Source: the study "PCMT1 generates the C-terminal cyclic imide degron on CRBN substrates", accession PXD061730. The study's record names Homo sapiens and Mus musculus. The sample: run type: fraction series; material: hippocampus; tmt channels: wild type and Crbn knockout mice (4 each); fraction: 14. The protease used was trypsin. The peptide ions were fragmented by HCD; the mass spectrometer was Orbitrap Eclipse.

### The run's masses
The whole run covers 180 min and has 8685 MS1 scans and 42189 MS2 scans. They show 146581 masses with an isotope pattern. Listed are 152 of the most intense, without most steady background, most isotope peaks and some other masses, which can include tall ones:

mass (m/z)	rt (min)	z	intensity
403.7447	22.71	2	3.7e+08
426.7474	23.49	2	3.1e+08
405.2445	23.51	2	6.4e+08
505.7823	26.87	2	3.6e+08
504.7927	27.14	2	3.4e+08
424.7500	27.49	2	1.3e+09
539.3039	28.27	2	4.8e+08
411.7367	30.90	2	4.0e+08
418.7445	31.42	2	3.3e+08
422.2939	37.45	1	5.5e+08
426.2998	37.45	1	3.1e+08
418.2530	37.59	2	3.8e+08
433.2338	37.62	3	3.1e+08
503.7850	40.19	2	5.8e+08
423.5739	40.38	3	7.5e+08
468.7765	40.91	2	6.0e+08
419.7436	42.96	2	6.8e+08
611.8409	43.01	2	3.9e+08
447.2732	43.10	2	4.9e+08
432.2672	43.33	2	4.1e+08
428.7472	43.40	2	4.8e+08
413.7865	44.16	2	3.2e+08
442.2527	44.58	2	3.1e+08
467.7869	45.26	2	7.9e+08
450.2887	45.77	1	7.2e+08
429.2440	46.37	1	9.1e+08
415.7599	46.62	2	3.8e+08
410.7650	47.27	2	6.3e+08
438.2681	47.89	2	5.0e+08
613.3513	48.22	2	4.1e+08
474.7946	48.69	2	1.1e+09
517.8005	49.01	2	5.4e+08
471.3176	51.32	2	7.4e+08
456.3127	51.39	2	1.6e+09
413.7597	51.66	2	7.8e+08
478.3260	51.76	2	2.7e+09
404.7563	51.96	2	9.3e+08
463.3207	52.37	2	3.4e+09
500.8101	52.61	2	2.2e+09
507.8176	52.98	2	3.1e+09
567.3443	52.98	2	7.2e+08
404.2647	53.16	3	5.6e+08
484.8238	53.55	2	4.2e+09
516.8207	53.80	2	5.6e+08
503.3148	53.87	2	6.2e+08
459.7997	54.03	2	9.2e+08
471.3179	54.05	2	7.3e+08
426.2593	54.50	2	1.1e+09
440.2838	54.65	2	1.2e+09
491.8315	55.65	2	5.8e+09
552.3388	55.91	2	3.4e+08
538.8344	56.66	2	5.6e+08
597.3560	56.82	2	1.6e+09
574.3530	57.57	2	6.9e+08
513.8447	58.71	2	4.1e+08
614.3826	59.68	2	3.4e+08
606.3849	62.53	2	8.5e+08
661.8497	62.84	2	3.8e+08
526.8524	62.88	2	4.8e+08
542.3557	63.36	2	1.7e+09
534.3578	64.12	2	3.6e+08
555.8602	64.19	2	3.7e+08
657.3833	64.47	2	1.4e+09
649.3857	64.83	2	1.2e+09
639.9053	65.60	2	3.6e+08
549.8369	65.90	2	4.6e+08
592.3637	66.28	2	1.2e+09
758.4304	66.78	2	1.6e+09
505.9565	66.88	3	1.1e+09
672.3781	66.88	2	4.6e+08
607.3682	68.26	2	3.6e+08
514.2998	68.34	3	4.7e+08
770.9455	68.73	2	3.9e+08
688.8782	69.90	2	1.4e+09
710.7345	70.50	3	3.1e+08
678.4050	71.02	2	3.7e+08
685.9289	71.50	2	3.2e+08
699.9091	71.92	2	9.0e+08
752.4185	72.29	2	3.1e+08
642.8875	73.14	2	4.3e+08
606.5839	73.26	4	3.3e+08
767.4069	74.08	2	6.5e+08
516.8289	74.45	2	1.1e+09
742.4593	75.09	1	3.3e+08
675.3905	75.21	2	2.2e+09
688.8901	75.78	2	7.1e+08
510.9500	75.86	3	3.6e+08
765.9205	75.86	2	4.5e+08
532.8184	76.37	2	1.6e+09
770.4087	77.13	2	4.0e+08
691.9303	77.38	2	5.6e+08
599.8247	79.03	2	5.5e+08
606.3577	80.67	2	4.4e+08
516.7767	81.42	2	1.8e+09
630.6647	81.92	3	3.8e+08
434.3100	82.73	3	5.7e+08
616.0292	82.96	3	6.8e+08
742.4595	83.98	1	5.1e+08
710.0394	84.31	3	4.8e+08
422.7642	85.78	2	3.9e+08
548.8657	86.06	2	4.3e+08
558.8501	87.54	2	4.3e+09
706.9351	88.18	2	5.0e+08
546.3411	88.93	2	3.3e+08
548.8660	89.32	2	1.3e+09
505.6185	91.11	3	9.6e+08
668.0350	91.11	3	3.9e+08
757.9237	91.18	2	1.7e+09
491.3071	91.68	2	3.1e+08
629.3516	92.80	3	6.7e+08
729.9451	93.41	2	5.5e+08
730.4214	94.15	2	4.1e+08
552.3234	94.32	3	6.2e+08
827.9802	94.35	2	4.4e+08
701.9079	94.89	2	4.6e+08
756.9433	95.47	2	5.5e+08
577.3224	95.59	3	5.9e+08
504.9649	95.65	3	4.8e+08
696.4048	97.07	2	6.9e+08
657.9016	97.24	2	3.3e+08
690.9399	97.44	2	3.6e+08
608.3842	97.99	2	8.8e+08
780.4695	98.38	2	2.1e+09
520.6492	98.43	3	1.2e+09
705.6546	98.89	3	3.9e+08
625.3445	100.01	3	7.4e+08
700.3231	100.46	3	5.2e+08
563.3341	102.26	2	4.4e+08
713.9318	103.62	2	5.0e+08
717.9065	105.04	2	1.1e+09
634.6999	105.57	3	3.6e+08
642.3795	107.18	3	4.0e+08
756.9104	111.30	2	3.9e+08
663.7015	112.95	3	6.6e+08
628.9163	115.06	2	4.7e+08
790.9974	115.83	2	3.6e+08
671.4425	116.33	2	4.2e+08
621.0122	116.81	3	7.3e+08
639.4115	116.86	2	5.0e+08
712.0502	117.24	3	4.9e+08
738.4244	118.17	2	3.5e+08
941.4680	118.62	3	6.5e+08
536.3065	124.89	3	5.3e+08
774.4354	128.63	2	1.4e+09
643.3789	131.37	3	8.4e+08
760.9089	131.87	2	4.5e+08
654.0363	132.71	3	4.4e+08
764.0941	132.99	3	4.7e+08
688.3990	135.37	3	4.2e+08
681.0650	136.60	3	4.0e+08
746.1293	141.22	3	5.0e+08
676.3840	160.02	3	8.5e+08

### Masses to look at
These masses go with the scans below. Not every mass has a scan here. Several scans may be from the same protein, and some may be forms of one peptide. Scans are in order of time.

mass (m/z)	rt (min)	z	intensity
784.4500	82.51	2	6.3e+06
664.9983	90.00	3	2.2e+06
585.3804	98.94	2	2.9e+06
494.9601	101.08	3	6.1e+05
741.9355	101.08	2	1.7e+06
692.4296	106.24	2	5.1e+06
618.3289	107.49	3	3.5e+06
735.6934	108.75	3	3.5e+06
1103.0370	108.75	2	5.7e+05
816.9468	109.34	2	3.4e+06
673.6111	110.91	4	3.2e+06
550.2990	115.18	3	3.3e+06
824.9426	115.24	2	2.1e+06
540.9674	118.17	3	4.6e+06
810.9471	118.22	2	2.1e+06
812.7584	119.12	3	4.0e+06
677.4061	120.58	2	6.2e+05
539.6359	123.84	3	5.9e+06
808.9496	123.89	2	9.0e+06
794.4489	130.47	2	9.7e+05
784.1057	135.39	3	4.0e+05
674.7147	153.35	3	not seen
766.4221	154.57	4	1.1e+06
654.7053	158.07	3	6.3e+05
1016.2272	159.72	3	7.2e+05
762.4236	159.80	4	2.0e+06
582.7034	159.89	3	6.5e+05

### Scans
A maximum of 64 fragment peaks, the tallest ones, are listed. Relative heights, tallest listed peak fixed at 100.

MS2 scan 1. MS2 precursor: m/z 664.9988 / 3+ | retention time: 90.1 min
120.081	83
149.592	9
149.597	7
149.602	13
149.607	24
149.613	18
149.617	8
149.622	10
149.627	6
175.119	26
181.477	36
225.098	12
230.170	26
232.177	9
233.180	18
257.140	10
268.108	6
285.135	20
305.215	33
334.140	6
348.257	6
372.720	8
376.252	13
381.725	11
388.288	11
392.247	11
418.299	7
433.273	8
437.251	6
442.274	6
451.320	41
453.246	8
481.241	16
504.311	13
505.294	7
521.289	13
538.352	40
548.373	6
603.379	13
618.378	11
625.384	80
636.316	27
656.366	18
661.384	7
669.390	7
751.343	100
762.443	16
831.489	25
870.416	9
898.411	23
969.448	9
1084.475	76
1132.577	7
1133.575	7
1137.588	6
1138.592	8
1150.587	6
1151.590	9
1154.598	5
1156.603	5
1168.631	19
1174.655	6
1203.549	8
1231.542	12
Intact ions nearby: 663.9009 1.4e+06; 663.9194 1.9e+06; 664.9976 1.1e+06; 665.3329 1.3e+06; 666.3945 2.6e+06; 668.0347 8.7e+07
Fragment assignments:
Imm-F 120.081
internal-HS 225.098
internal-FH-28 257.140
internal-FH 285.135
tag ion 305.215
internal-DFA 334.140
y4-18(2+) 372.720
y4(2+) 381.725
b1 392.247
y1 451.320
b2 521.289
y2 538.352
y3 625.384
b3 636.316
b4 751.343
y4 762.443
a5 870.416
b5 898.411
b6 969.448
b7 1084.475
a8 1203.549
b8 1231.542
Best candidate: (+304.21)-SEDDFADFHSSK(+304.21) (near certain)
From: Synergin gamma (Synrg, Q5SV85)

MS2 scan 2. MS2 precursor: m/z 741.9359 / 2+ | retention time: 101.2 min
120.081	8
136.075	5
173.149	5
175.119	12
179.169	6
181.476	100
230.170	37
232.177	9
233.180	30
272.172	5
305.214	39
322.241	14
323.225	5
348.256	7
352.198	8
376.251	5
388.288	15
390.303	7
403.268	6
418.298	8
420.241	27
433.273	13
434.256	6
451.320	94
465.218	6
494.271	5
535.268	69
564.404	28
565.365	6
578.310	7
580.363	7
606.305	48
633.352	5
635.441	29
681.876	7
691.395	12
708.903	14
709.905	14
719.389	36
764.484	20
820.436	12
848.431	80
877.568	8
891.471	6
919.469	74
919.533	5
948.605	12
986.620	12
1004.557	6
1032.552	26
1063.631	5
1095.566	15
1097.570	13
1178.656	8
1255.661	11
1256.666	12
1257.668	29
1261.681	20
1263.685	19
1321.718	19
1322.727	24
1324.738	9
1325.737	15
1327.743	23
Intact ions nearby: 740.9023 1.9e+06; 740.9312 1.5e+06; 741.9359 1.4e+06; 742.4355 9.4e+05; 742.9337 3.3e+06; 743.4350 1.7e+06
Fragment assignments:
tag ion 305.214
b1 420.241
y1 451.320
b2 535.268
y2 564.404
a3 578.310
b3 606.305
y3 635.441
a4 691.395
b4 719.389
y4 764.484
a5 820.436
b5 848.431
y5 877.568
a6 891.471
b6 919.469
y6 948.605
a7 1004.557
b7 1032.552
y7 1063.631
Best candidate: (+304.21)-DDALEAIK(+304.21) (near certain)
From: Synergin gamma (Synrg, Q5SV85)

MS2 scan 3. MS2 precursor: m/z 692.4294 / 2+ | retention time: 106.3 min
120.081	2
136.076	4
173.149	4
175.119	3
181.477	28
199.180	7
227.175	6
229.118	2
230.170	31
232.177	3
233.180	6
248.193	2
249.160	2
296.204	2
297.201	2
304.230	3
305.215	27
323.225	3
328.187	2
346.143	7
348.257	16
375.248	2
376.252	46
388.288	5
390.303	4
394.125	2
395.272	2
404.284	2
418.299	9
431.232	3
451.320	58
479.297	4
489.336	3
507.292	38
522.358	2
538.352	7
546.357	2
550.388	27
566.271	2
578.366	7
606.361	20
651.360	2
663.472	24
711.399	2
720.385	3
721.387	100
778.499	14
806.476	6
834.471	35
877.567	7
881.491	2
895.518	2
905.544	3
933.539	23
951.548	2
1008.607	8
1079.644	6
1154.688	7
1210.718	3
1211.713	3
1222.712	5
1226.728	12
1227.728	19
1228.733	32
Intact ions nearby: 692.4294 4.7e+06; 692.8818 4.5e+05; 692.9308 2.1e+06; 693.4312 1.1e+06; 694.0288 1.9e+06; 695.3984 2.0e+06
Fragment assignments:
internal-DI 229.118
tag ion 305.215
internal-VDI 328.187
internal-MVD 346.143
a1 348.257
b1 376.252
y1 451.320
a2 479.297
b2 507.292
y2 550.388
a3 578.366
b3 606.361
y3 663.472
b4 721.387
y4 778.499
a5 806.476
b5 834.471
y5 877.567
a6 905.544
b6 933.539
y6 1008.607
Best candidate: (+304.21)-AMVDIVK(+304.21) (near certain)
From: Metabotropic glutamate receptor 5 (Grm5, Q3UVX5) (or a close relative)

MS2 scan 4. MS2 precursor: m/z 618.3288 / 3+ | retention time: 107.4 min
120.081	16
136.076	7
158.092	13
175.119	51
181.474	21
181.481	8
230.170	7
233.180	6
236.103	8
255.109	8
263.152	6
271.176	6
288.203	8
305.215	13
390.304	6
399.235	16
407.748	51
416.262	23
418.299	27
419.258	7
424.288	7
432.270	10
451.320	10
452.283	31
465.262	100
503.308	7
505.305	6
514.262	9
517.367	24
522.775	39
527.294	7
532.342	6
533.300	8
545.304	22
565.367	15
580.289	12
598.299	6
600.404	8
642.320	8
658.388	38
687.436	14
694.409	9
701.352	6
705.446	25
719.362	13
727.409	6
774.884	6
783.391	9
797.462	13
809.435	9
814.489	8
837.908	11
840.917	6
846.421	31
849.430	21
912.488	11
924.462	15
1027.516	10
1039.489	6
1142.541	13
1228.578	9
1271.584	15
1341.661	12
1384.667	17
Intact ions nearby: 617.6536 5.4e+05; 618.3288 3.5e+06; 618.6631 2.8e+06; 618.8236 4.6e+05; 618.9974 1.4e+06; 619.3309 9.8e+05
Fragment assignments:
Imm-F 120.081
y1-17 158.092
y1 175.119
y2-17 271.176
y2 288.203
tag ion 305.215
y3-17 399.235
y6(2+) 407.748
y3 416.262
a1 424.288
b1 452.283
y7(2+) 465.262
y8-17(2+) 514.262
y8(2+) 522.775
y4-18 527.294
y4 545.304
b2 565.367
y9(2+) 580.289
b7(2+) 598.299
y5 658.388
b3 694.409
y11(2+) 701.352
b9(2+) 719.362
b10-17(2+) 774.884
b10(2+) 783.391
y6-17 797.462
b4 809.435
y6 814.489
y7-17 912.488
b5 924.462
y8-17 1027.516
b6 1039.489
y9-17 1142.541
y10-17 1271.584
y11-17 1384.667
Best candidate: (+304.21)-FLEDDDRLEQIR (near certain)
From: Tryptophan--tRNA ligase, cytoplasmic (Wars1, P32921)

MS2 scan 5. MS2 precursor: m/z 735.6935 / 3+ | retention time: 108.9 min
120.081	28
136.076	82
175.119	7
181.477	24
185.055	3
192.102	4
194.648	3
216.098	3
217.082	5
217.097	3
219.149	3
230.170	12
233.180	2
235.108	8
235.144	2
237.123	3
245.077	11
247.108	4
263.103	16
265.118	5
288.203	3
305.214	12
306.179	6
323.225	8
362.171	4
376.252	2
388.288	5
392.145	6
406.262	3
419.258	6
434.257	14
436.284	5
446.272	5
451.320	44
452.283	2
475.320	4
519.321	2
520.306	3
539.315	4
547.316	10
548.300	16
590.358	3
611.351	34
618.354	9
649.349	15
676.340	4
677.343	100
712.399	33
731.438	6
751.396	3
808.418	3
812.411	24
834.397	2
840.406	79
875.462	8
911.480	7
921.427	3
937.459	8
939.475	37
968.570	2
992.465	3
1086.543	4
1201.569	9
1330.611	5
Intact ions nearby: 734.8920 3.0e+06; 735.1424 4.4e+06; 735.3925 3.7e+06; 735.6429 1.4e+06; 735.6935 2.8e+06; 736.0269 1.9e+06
Fragment assignments:
Imm-F 120.081
Imm-Y 136.076
internal-DE-28 217.082
internal-FD-28 235.108
internal-YT-28 237.123
internal-DE 245.077
internal-YT-18 247.108
internal-FD 263.103
internal-YT 265.118
tag ion 305.214
y2(2+) 306.179
internal-VFD 362.171
internal-FDE 392.145
a1 406.262
b1 434.257
y1 451.320
a2 520.306
b2 548.300
y2 611.351
a3 649.349
b3 677.343
y3 712.399
a4 812.411
b4 840.406
y4 875.462
a5 911.480
b5 939.475
b6 1086.543
b7 1201.569
b8 1330.611
Best candidate: (+304.21)-ENEYVFDEYTC(+57.02)K(+304.21) (near certain)
From: Metabotropic glutamate receptor 5 (Grm5, Q3UVX5)

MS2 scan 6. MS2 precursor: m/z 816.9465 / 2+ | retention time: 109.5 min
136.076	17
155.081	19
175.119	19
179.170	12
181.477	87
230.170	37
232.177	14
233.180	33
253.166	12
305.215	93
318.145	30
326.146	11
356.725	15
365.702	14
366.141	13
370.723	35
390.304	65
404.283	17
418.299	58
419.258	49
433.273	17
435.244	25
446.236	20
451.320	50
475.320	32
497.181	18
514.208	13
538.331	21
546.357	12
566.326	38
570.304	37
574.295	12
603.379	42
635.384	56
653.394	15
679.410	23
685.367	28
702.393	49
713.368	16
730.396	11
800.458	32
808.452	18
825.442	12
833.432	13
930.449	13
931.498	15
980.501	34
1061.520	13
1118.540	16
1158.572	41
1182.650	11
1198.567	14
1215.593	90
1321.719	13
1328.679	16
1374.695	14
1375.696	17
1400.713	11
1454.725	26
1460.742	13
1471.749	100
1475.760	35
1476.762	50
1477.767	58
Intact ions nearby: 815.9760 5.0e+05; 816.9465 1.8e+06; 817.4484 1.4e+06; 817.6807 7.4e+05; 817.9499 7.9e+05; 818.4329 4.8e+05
Fragment assignments:
tag ion 305.215
b1 419.258
y1 451.320
a2 538.331
b2 566.326
y2-18 635.384
y2 653.394
b3 679.410
b4 808.452
y4 825.442
b6 980.501
Best candidate: (+304.21)-NFLEGDW(+15.99)K(+304.21) (toss-up)
From: Endophilin-B2 (Sh3glb2, Q8R3V5), if the peptide is right

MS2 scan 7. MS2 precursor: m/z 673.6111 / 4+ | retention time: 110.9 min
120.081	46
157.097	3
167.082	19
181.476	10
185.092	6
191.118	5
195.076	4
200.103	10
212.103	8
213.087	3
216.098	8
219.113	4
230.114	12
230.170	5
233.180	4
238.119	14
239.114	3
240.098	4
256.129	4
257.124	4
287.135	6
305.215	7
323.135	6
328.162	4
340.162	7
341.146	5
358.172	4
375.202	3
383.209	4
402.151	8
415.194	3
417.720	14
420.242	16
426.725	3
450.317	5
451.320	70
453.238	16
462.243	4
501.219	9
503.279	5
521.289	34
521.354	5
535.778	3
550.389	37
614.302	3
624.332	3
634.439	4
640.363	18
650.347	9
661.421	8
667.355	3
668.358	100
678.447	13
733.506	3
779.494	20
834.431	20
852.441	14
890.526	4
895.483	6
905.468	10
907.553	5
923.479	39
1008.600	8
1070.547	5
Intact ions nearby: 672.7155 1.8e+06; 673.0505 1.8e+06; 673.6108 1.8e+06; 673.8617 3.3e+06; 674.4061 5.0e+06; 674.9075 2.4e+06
Fragment assignments:
Imm-F 120.081
internal-PS-28 157.097
internal-PS-18 167.082
internal-PS 185.092
internal-AF-28 191.118
internal-AQ 200.103
internal-QT-18 212.103
internal-ASG 216.098
internal-AF 219.113
internal-QT 230.114
internal-PSA-18 238.119
internal-PSA 256.129
internal-QQ 257.124
internal-ASGA 287.135
tag ion 305.215
internal-AQQ 328.162
internal-QQT-18 340.162
internal-QQT 358.172
b1 420.242
y1 451.320
b2-18 503.279
b2 521.289
y2 550.389
a3 640.363
b3-18 650.347
y3-17 661.421
b3 668.358
y3 678.447
y4 779.494
b5-18 834.431
b5 852.441
y5-17 890.526
a6 895.483
b6-18 905.468
y5 907.553
b6 923.479
y6 1008.600
b7 1070.547
Best candidate: (+304.21)-DTFPSAFASGAAQQTQTQVK(+304.21) (near certain)
From: Synergin gamma (Synrg, Q5SV85)

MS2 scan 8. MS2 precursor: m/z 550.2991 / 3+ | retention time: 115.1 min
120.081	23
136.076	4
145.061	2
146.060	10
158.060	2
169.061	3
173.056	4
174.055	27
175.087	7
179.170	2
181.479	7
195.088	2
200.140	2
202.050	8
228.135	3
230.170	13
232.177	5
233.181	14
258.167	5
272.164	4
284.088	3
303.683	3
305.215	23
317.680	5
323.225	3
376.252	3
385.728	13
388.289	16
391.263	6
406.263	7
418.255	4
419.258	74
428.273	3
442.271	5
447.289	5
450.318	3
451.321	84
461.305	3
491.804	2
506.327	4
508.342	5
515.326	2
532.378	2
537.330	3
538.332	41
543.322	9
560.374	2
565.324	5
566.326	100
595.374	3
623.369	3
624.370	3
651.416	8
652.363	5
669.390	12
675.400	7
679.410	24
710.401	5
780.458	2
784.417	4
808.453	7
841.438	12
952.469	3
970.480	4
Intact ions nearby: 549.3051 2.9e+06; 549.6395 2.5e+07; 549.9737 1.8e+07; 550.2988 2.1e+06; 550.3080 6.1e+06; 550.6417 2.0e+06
Fragment assignments:
Imm-F 120.081
internal-GD-28 145.061
internal-GD 173.056
tag ion 305.215
a1 391.263
b1 419.258
y1 451.321
a2 538.332
b2 566.326
a3 651.416
y2-17 652.363
y2 669.390
b3 679.410
a4 780.458
y3 784.417
b4 808.453
y4 841.438
y5-18 952.469
y5 970.480
Best candidate: (+304.21)-NFLEGDW(+31.99)K(+304.21) (very likely)
From: Endophilin-B2 (Sh3glb2, Q8R3V5)

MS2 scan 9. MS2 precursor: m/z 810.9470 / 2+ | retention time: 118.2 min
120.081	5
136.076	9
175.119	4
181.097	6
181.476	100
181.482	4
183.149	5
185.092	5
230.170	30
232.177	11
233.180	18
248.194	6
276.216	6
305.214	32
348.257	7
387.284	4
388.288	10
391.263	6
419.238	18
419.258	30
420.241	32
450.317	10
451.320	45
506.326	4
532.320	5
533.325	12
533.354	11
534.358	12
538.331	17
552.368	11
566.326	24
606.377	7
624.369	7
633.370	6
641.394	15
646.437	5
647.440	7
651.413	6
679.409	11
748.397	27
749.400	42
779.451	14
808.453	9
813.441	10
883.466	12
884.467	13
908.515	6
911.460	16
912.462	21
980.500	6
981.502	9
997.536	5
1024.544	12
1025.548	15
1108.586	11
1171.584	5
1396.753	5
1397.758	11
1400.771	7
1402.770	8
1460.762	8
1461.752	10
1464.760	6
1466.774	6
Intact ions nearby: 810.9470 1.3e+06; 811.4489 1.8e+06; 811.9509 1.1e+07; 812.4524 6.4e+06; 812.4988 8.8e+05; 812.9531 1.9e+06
Relative to scan 8, the neutral mass is about 28.00 Da lighter. Recurring here: that scan's b1, b2, b3, b4 and y1. Moved by the same mass: that scan's y2 to 641.394, y4 to 813.441.
Fragment assignments:
Imm-F 120.081
tag ion 305.214
a1 391.263
b1 419.258
y1 451.320
a2 538.331
b2 566.326
y2-17 624.369
y2 641.394
a3 651.413
b3 679.409
b4 808.453
y4 813.441
b6 980.500
Best candidate: (+304.21)-NFLEGDW(+3.99)K(+304.21) (very likely)
From: Endophilin-B2 (Sh3glb2, Q8R3V5)

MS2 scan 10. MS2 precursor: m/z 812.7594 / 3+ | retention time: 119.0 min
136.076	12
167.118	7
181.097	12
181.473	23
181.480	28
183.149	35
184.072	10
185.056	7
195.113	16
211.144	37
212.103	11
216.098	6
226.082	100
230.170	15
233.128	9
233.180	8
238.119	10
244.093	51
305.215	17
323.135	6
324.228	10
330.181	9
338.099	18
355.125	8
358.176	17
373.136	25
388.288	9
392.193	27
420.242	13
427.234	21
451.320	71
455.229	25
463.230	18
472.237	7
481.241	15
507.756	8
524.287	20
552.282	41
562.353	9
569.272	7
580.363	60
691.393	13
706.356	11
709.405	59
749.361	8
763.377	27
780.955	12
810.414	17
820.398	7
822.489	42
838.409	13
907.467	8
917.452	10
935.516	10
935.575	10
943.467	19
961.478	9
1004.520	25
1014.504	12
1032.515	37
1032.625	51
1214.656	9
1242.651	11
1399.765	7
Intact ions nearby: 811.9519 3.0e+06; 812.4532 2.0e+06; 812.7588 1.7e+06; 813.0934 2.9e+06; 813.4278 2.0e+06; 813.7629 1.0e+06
Fragment assignments:
Imm-Y 136.076
internal-PP-28 167.118
internal-PL-28 183.149
internal-PP 195.113
internal-PL 211.144
internal-PGG 212.103
a2 216.098
b2-18 226.082
b2 244.093
tag ion 305.215
internal-PLL 324.228
b3-18 355.125
internal-PPY 358.176
b3 373.136
y1 451.320
internal-PPPY 455.229
internal-PGGPTA 481.241
internal-PPPPY 552.282
y2-18 562.353
internal-PPYPGG 569.272
y2 580.363
y3-18 691.393
y3 709.405
y4 822.489
y15(2+) 935.516
y5 935.575
y6 1032.625
Best candidate: (+42.01)-SNEPPPPYPGGPTAPLLEEK(+304.21) (very likely)
From: Cell death-inducing p53-target protein 1 (Cdip1, Q9DB75)

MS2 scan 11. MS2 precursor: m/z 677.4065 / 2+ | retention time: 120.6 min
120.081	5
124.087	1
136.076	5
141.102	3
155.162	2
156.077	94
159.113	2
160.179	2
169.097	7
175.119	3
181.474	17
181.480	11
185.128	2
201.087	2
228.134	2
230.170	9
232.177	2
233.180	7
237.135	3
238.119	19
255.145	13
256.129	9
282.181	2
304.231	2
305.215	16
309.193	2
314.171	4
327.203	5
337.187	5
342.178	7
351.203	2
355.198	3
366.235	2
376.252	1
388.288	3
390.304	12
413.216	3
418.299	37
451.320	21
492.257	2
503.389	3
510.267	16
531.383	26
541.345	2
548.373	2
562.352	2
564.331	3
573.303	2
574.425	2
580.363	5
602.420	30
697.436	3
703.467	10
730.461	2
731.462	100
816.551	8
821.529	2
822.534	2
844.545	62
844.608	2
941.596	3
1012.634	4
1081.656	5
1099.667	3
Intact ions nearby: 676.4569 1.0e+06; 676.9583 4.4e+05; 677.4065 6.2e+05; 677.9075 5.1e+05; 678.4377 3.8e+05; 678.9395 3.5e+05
Fragment assignments:
internal-PA-28 141.102
y1 156.077
internal-PA 169.097
internal-LA 185.128
internal-AE 201.087
y2-18 237.135
internal-PAS-18 238.119
y2 255.145
internal-PAS 256.129
internal-LPA 282.181
tag ion 305.215
internal-LAE 314.171
y3 342.178
internal-PASV 355.198
a1 390.304
y4 413.216
b1 418.299
y5-18 492.257
a2 503.389
y5 510.267
b2 531.383
a3 574.425
b3 602.420
a4 703.467
b4 731.462
a5 816.551
b5 844.545
b6 941.596
b7 1012.634
b8-18 1081.656
b8 1099.667
Best candidate: (+304.21)-LLAELPASVH (near certain)
From: Flotillin-2 (Flot2, Q60634)

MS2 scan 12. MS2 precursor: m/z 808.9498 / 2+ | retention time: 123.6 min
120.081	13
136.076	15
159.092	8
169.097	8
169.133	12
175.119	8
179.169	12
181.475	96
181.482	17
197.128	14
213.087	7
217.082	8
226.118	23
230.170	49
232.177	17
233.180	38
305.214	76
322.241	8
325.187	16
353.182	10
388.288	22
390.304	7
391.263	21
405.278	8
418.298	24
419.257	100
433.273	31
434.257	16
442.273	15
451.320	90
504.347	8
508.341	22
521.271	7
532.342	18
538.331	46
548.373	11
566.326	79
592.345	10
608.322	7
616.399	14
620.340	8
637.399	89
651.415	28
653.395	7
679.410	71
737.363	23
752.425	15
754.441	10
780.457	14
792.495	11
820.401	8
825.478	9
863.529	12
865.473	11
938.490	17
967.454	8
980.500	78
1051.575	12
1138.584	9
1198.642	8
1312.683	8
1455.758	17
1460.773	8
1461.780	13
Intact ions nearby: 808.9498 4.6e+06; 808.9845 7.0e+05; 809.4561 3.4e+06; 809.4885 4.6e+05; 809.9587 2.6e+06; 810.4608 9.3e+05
Against scan 9, the neutral mass is about 3.99 Da lighter. Recurring here: scan 9's b1, b2, b3, b6 and y1. Shifted by that mass: that scan's y2 to 637.399.
Fragment assignments:
Imm-F 120.081
Imm-W 159.092
tag ion 305.214
a1 391.263
b1 419.257
y1 451.320
a2 538.331
b2 566.326
y2 637.399
a3 651.415
b3 679.410
y3 752.425
b5 865.473
y5 938.490
b6 980.500
y6 1051.575
y7 1198.642
Best candidate: (+304.21)-NFLEGDWK(+304.21) (near certain)
From: Endophilin-B2 (Sh3glb2, Q8R3V5)

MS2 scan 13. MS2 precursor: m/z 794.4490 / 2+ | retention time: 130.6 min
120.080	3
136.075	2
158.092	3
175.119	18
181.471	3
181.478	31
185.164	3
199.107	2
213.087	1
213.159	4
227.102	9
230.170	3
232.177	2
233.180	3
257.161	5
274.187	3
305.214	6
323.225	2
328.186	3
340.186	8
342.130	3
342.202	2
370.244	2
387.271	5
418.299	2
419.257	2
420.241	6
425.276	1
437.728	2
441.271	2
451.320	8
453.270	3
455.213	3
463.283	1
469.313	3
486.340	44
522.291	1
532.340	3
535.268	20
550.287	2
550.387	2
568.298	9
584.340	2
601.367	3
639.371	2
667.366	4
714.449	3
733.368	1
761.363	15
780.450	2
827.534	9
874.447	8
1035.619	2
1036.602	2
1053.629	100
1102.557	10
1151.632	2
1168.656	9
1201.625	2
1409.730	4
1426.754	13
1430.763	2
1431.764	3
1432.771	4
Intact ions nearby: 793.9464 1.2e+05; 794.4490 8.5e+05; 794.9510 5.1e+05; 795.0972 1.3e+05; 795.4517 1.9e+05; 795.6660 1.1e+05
Fragment assignments:
y1-17 158.092
y1 175.119
internal-VL-28 185.164
internal-PE-28 199.107
internal-DP 213.087
internal-VL 213.159
internal-PE 227.102
y2-17 257.161
y2 274.187
tag ion 305.214
internal-IDV 328.186
internal-PEL 340.186
internal-DPE 342.130
internal-LID 342.202
y3-17 370.244
y3 387.271
b1 420.241
internal-LIDV 441.271
internal-PELI 453.270
internal-DPEL 455.213
y4-17 469.313
y4 486.340
b2 535.268
internal-PELID 568.298
y5-17 584.340
y5 601.367
internal-PELIDV 667.366
y6 714.449
a4 733.368
b4 761.363
y7 827.534
b5 874.447
y9-18 1035.619
y9-17 1036.602
y9 1053.629
b7 1102.557
y10-17 1151.632
y10 1168.656
b8 1201.625
Best candidate: (+304.21)-DDPELIDVLVR (near certain)
From: Superkiller complex protein 3 (Skic3, F8VPK0)

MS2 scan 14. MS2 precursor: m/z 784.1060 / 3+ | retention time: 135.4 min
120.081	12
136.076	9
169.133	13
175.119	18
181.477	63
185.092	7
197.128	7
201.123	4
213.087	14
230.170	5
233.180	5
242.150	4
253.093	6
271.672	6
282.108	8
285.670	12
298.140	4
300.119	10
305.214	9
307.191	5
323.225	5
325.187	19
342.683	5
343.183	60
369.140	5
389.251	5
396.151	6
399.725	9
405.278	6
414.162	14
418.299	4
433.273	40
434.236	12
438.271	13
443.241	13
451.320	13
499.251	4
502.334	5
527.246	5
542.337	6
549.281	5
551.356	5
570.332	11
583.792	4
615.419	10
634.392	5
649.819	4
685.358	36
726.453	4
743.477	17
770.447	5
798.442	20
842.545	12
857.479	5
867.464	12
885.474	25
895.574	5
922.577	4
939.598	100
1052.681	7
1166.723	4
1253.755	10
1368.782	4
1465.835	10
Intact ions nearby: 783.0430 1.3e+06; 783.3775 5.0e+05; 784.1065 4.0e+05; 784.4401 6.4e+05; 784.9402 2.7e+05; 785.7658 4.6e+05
Fragment assignments:
internal-PV-28 169.133
y1 175.119
internal-SP 185.092
internal-PV 197.128
internal-LS 201.123
internal-PD 213.087
internal-QL 242.150
internal-HD 253.093
internal-SPD-18 282.108
b2(2+) 285.670
internal-SPD 300.119
tag ion 305.214
internal-NLP 325.187
b3(2+) 343.183
y3 389.251
b4(2+) 399.725
a1 405.278
internal-PDSN 414.162
b1 433.273
b5-18(2+) 434.236
internal-LPVQ 438.271
b5(2+) 443.241
y4 502.334
internal-PDSNL 527.246
a2 542.337
b7(2+) 549.281
internal-PVQLL 551.356
b2 570.332
b8-18(2+) 583.792
y5 615.419
b9(2+) 649.819
b3 685.358
y6-17 726.453
y6 743.477
a4 770.447
b4 798.442
y7 842.545
a5 857.479
b5-18 867.464
b5 885.474
y8-17 922.577
y8 939.598
y9 1052.681
y10 1166.723
y11 1253.755
y12 1368.782
y13 1465.835
Best candidate: (+304.21)-QHDLSPDSNLPVQLLTIR (near certain)
From: E3 ubiquitin-protein ligase TM129 (Tmem129, Q8K304)

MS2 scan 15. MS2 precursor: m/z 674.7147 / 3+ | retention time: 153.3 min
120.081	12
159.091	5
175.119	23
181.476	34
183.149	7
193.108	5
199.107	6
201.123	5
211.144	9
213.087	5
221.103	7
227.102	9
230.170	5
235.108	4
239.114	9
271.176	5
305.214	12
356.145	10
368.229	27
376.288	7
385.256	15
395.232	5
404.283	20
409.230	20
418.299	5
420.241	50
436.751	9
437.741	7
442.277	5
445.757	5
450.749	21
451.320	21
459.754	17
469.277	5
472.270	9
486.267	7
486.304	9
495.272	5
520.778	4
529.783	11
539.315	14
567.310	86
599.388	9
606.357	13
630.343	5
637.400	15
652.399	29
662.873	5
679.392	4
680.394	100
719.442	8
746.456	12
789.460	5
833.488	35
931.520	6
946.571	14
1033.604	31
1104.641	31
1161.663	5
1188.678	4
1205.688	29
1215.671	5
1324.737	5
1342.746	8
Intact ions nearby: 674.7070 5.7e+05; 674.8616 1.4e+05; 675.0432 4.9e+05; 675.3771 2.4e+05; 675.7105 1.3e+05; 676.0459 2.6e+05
Fragment assignments:
Imm-F 120.081
y1 175.119
internal-PL-28 183.149
internal-TP 199.107
internal-SI 201.123
internal-PL 211.144
internal-HT-18 221.103
internal-SF 235.108
internal-HT 239.114
y2-17 271.176
tag ion 305.214
y3-17 368.229
y3 385.256
b4(2+) 409.230
b1 420.241
b5-18(2+) 450.749
b5(2+) 459.754
y4-17 469.277
b6-18(2+) 486.267
y4 486.304
b6(2+) 495.272
b7-18(2+) 529.783
a2 539.315
b2 567.310
y5 599.388
a3 652.399
y12-18(2+) 662.873
b3 680.394
y6 746.456
y7 833.488
y8 946.571
y9 1033.604
y10 1104.641
y11 1205.688
y12-18 1324.737
y12 1342.746
Best candidate: (+304.21)-DFIHTASISFLTPLR (toss-up) or (+304.21)-DFIHTASLSFLTPLR (toss-up)
From: Endophilin-B2 (Sh3glb2, Q8R3V5)

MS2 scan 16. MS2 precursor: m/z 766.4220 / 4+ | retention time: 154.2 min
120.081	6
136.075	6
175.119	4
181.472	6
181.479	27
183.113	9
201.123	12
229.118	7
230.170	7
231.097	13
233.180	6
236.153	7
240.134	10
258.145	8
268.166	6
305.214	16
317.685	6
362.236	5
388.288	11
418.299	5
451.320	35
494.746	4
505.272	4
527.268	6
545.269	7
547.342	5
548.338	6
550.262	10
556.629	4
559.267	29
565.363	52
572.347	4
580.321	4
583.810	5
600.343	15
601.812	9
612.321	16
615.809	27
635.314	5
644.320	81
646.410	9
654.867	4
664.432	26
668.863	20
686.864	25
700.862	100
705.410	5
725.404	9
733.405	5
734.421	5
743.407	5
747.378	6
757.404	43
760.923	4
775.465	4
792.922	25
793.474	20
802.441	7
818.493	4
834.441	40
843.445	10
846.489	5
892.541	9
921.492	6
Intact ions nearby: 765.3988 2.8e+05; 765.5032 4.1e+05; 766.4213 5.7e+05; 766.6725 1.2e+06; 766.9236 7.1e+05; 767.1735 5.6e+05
Fragment assignments:
internal-TV-18 183.113
internal-TV 201.123
internal-EV 229.118
internal-TE 231.097
internal-TVG-18 240.134
internal-TVG 258.145
tag ion 305.214
b1 362.236
y1 451.320
b7(2+) 494.746
y2-17 548.338
b8-18(2+) 550.262
b8(2+) 559.267
y2 565.363
a3 572.347
b3 600.343
b9(2+) 615.809
b10-18(2+) 635.314
b10(2+) 644.320
y3 664.432
b11(2+) 700.862
b4 747.378
b12(2+) 757.404
y4-18 775.465
b13(2+) 792.922
y4 793.474
b14-18(2+) 834.441
b14(2+) 843.445
y5 892.541
b16(2+) 921.492
Best candidate: (+304.21)-GTHM(+15.99)GPSEIGLLATVGVTEVEVNK(+304.21) (near certain)
From: Gephyrin (Gphn, Q8BUV3)

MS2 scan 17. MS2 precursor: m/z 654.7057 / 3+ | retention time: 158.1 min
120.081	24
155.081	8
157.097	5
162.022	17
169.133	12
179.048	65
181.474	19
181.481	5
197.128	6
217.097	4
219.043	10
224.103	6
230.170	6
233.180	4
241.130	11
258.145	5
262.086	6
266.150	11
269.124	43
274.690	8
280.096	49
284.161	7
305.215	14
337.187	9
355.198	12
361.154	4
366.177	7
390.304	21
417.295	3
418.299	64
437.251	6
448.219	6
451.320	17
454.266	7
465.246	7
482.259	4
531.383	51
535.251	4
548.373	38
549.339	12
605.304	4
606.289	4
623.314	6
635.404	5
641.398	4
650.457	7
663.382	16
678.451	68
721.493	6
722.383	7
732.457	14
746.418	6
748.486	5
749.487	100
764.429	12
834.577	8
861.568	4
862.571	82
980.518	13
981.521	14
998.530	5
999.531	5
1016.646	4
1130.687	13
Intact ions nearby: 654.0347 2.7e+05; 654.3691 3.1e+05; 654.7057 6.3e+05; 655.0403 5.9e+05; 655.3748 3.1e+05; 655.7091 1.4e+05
Fragment assignments:
Imm-F 120.081
internal-PG 155.081
internal-PV-28 169.133
y1 179.048
internal-PV 197.128
internal-VSA 258.145
y2-18 262.086
internal-PVS-18 266.150
internal-PGN 269.124
y2 280.096
internal-PVS 284.161
tag ion 305.215
internal-PVSA 355.198
y3-18 361.154
internal-PGNP 366.177
a1 390.304
b1 418.299
internal-PVSAV 454.266
internal-PGNPV 465.246
b2 531.383
a3 650.457
b3 678.451
a4 721.493
b4 749.487
a5 834.577
b5 862.571
b7 1016.646
b8 1130.687
Best candidate: (+304.21)-IIFALPGNPVSAVVTC(+57.02) (near certain)
From: Gephyrin (Gphn, Q8BUV3)

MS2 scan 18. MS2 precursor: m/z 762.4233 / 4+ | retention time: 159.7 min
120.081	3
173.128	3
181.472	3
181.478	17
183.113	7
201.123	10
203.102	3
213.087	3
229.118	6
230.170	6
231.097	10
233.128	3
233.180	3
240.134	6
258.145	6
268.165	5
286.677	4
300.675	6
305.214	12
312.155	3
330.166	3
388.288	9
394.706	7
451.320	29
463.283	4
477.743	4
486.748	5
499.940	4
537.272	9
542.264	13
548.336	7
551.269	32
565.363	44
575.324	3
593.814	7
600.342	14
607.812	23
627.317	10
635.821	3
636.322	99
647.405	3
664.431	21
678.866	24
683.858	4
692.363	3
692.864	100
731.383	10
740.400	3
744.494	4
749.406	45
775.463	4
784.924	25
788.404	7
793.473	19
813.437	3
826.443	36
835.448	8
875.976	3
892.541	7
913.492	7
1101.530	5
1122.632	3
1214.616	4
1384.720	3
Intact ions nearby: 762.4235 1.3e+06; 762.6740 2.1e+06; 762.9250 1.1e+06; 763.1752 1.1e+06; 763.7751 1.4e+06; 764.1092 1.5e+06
Against scan 16, the neutral mass is about 15.99 Da lighter. The peaks in common include that scan's b3, y1, y2, y3, y4 and y5. Shifted by that mass, divided by the ion's charge: scan 16's b4 to 731.383, b7(2+) to 486.748, b8(2+) to 551.269, b9(2+) to 607.812, b10(2+) to 636.322.
Fragment assignments:
internal-TV-28 173.128
internal-TV-18 183.113
internal-TV 201.123
internal-TE-28 203.102
internal-TE-18 213.087
internal-EV 229.118
internal-TE 231.097
internal-TVG-18 240.134
internal-TVG 258.145
b3(2+) 300.675
tag ion 305.214
internal-SEI-18 312.155
internal-SEI 330.166
b5(2+) 394.706
y1 451.320
b2 463.283
b7-18(2+) 477.743
b7(2+) 486.748
b8-18(2+) 542.264
y2-17 548.336
b8(2+) 551.269
y2 565.363
b3 600.342
b9(2+) 607.812
b10-18(2+) 627.317
b10(2+) 636.322
y3-17 647.405
y3 664.431
b11-18(2+) 683.858
b11(2+) 692.864
b4 731.383
b12-18(2+) 740.400
b12(2+) 749.406
y4-18 775.463
b13(2+) 784.924
b5 788.404
y4 793.473
b14-18(2+) 826.443
b14(2+) 835.448
b15-18(2+) 875.976
y5 892.541
b16(2+) 913.492
b8 1101.530
y7 1122.632
b9 1214.616
b11 1384.720
Best candidate: (+304.21)-GTHMGPSEIGLLATVGVTEVEVNK(+304.21) (near certain)
From: Gephyrin (Gphn, Q8BUV3)

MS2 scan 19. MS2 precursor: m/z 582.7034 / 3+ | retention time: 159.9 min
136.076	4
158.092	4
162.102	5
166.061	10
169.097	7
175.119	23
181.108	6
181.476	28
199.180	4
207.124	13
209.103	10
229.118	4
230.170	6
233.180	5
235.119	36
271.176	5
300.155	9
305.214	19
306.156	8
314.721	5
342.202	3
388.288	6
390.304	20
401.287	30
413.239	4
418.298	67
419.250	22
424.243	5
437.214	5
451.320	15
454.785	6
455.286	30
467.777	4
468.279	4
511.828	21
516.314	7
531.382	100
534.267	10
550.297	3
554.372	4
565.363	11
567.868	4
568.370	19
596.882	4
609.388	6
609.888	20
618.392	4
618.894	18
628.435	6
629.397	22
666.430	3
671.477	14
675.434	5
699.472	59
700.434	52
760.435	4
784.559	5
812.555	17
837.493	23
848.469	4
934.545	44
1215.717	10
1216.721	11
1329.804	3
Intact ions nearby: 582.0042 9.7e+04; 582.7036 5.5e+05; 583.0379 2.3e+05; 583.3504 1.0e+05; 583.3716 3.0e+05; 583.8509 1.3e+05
Fragment assignments:
y1-17 158.092
internal-PA 169.097
y1 175.119
internal-HA-28 181.108
internal-PH-28 207.124
internal-HA 209.103
internal-ID 229.118
internal-PH 235.119
y2-17 271.176
internal-AID 300.155
tag ion 305.214
internal-PHA 306.156
internal-IDL 342.202
a1 390.304
y3 401.287
internal-AIDL 413.239
b1 418.298
y7(2+) 419.250
internal-HAID 437.214
internal-IDLL 455.286
y8(2+) 467.777
y8(2+) isotope 468.279
y4 516.314
b2 531.382
internal-PHAID 534.267
b3 628.435
y5 629.397
a4 671.477
b4 699.472
y6 700.434
a5 784.559
b5 812.555
y7 837.493
y8 934.545
y11 1215.717
y11 isotope 1216.721
Best candidate: (+304.21)-ILPALPHAIDLLR (near certain)
From: Gephyrin (Gphn, Q8BUV3)

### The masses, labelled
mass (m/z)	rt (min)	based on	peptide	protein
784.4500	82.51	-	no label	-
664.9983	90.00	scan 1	(+304.21)-SEDDFADFHSSK(+304.21)	Synrg
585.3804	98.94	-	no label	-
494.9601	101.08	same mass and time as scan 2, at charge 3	(+304.21)-DDALEAIK(+304.21)	Synrg
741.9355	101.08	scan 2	(+304.21)-DDALEAIK(+304.21)	Synrg
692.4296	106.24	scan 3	(+304.21)-AMVDIVK(+304.21)	Grm5 (or a close relative)
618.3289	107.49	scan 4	(+304.21)-FLEDDDRLEQIR	Wars1
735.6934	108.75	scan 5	(+304.21)-ENEYVFDEYTC(+57.02)K(+304.21)	Grm5
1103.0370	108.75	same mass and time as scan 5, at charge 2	(+304.21)-ENEYVFDEYTC(+57.02)K(+304.21)	Grm5
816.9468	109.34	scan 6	(+304.21)-NFLEGDW(+15.99)K(+304.21) (only a guess)	Sh3glb2, if the peptide is right
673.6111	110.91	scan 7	(+304.21)-DTFPSAFASGAAQQTQTQVK(+304.21)	Synrg
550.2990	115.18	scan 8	(+304.21)-NFLEGDW(+31.99)K(+304.21)	Sh3glb2
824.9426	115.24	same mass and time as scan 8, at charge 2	(+304.21)-NFLEGDW(+31.99)K(+304.21)	Sh3glb2
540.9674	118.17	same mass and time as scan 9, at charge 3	(+304.21)-NFLEGDW(+3.99)K(+304.21)	Sh3glb2
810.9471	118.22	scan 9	(+304.21)-NFLEGDW(+3.99)K(+304.21)	Sh3glb2
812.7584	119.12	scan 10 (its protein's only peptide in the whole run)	(+42.01)-SNEPPPPYPGGPTAPLLEEK(+304.21)	Cdip1 (rests on one peptide)
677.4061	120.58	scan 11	(+304.21)-LLAELPASVH	Flot2
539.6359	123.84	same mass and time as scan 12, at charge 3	(+304.21)-NFLEGDWK(+304.21)	Sh3glb2
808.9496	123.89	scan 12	(+304.21)-NFLEGDWK(+304.21)	Sh3glb2
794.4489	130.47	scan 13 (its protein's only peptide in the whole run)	(+304.21)-DDPELIDVLVR	Skic3 (rests on one peptide)
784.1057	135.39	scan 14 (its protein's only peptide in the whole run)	(+304.21)-QHDLSPDSNLPVQLLTIR	Tmem129 (rests on one peptide)
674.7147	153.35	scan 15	(+304.21)-DFIHTASISFLTPLR (I or L uncertain)	Sh3glb2
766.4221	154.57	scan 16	(+304.21)-GTHM(+15.99)GPSEIGLLATVGVTEVEVNK(+304.21)	Gphn
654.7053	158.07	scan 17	(+304.21)-IIFALPGNPVSAVVTC(+57.02)	Gphn
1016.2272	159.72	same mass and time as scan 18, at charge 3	(+304.21)-GTHMGPSEIGLLATVGVTEVEVNK(+304.21)	Gphn
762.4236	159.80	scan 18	(+304.21)-GTHMGPSEIGLLATVGVTEVEVNK(+304.21)	Gphn
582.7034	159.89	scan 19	(+304.21)-ILPALPHAIDLLR	Gphn

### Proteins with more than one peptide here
- Scans 1, 2 and 7: 3 peptides of Synergin gamma (Synrg, Q5SV85). These scans cover residues 164-171, 584-603 and 764-775 of its 1306 residues.
- Scans 3 and 5: 2 peptides of Metabotropic glutamate receptor 5 (Grm5, Q3UVX5). These scans cover residues 200-206 and 538-549 of its 1203 residues. 1 of the peptides could also come from a close relative.
- Scans 8, 9, 12 and 15: 2 peptides of Endophilin-B2 (Sh3glb2, Q8R3V5). These scans cover residues 131-153 of its 400 residues. Scan 6 may belong here too.
- Scans 16, 17, 18 and 19: 3 peptides of Gephyrin (Gphn, Q8BUV3). These scans cover residues 158-170, 507-530 and 653-668 of its 769 residues.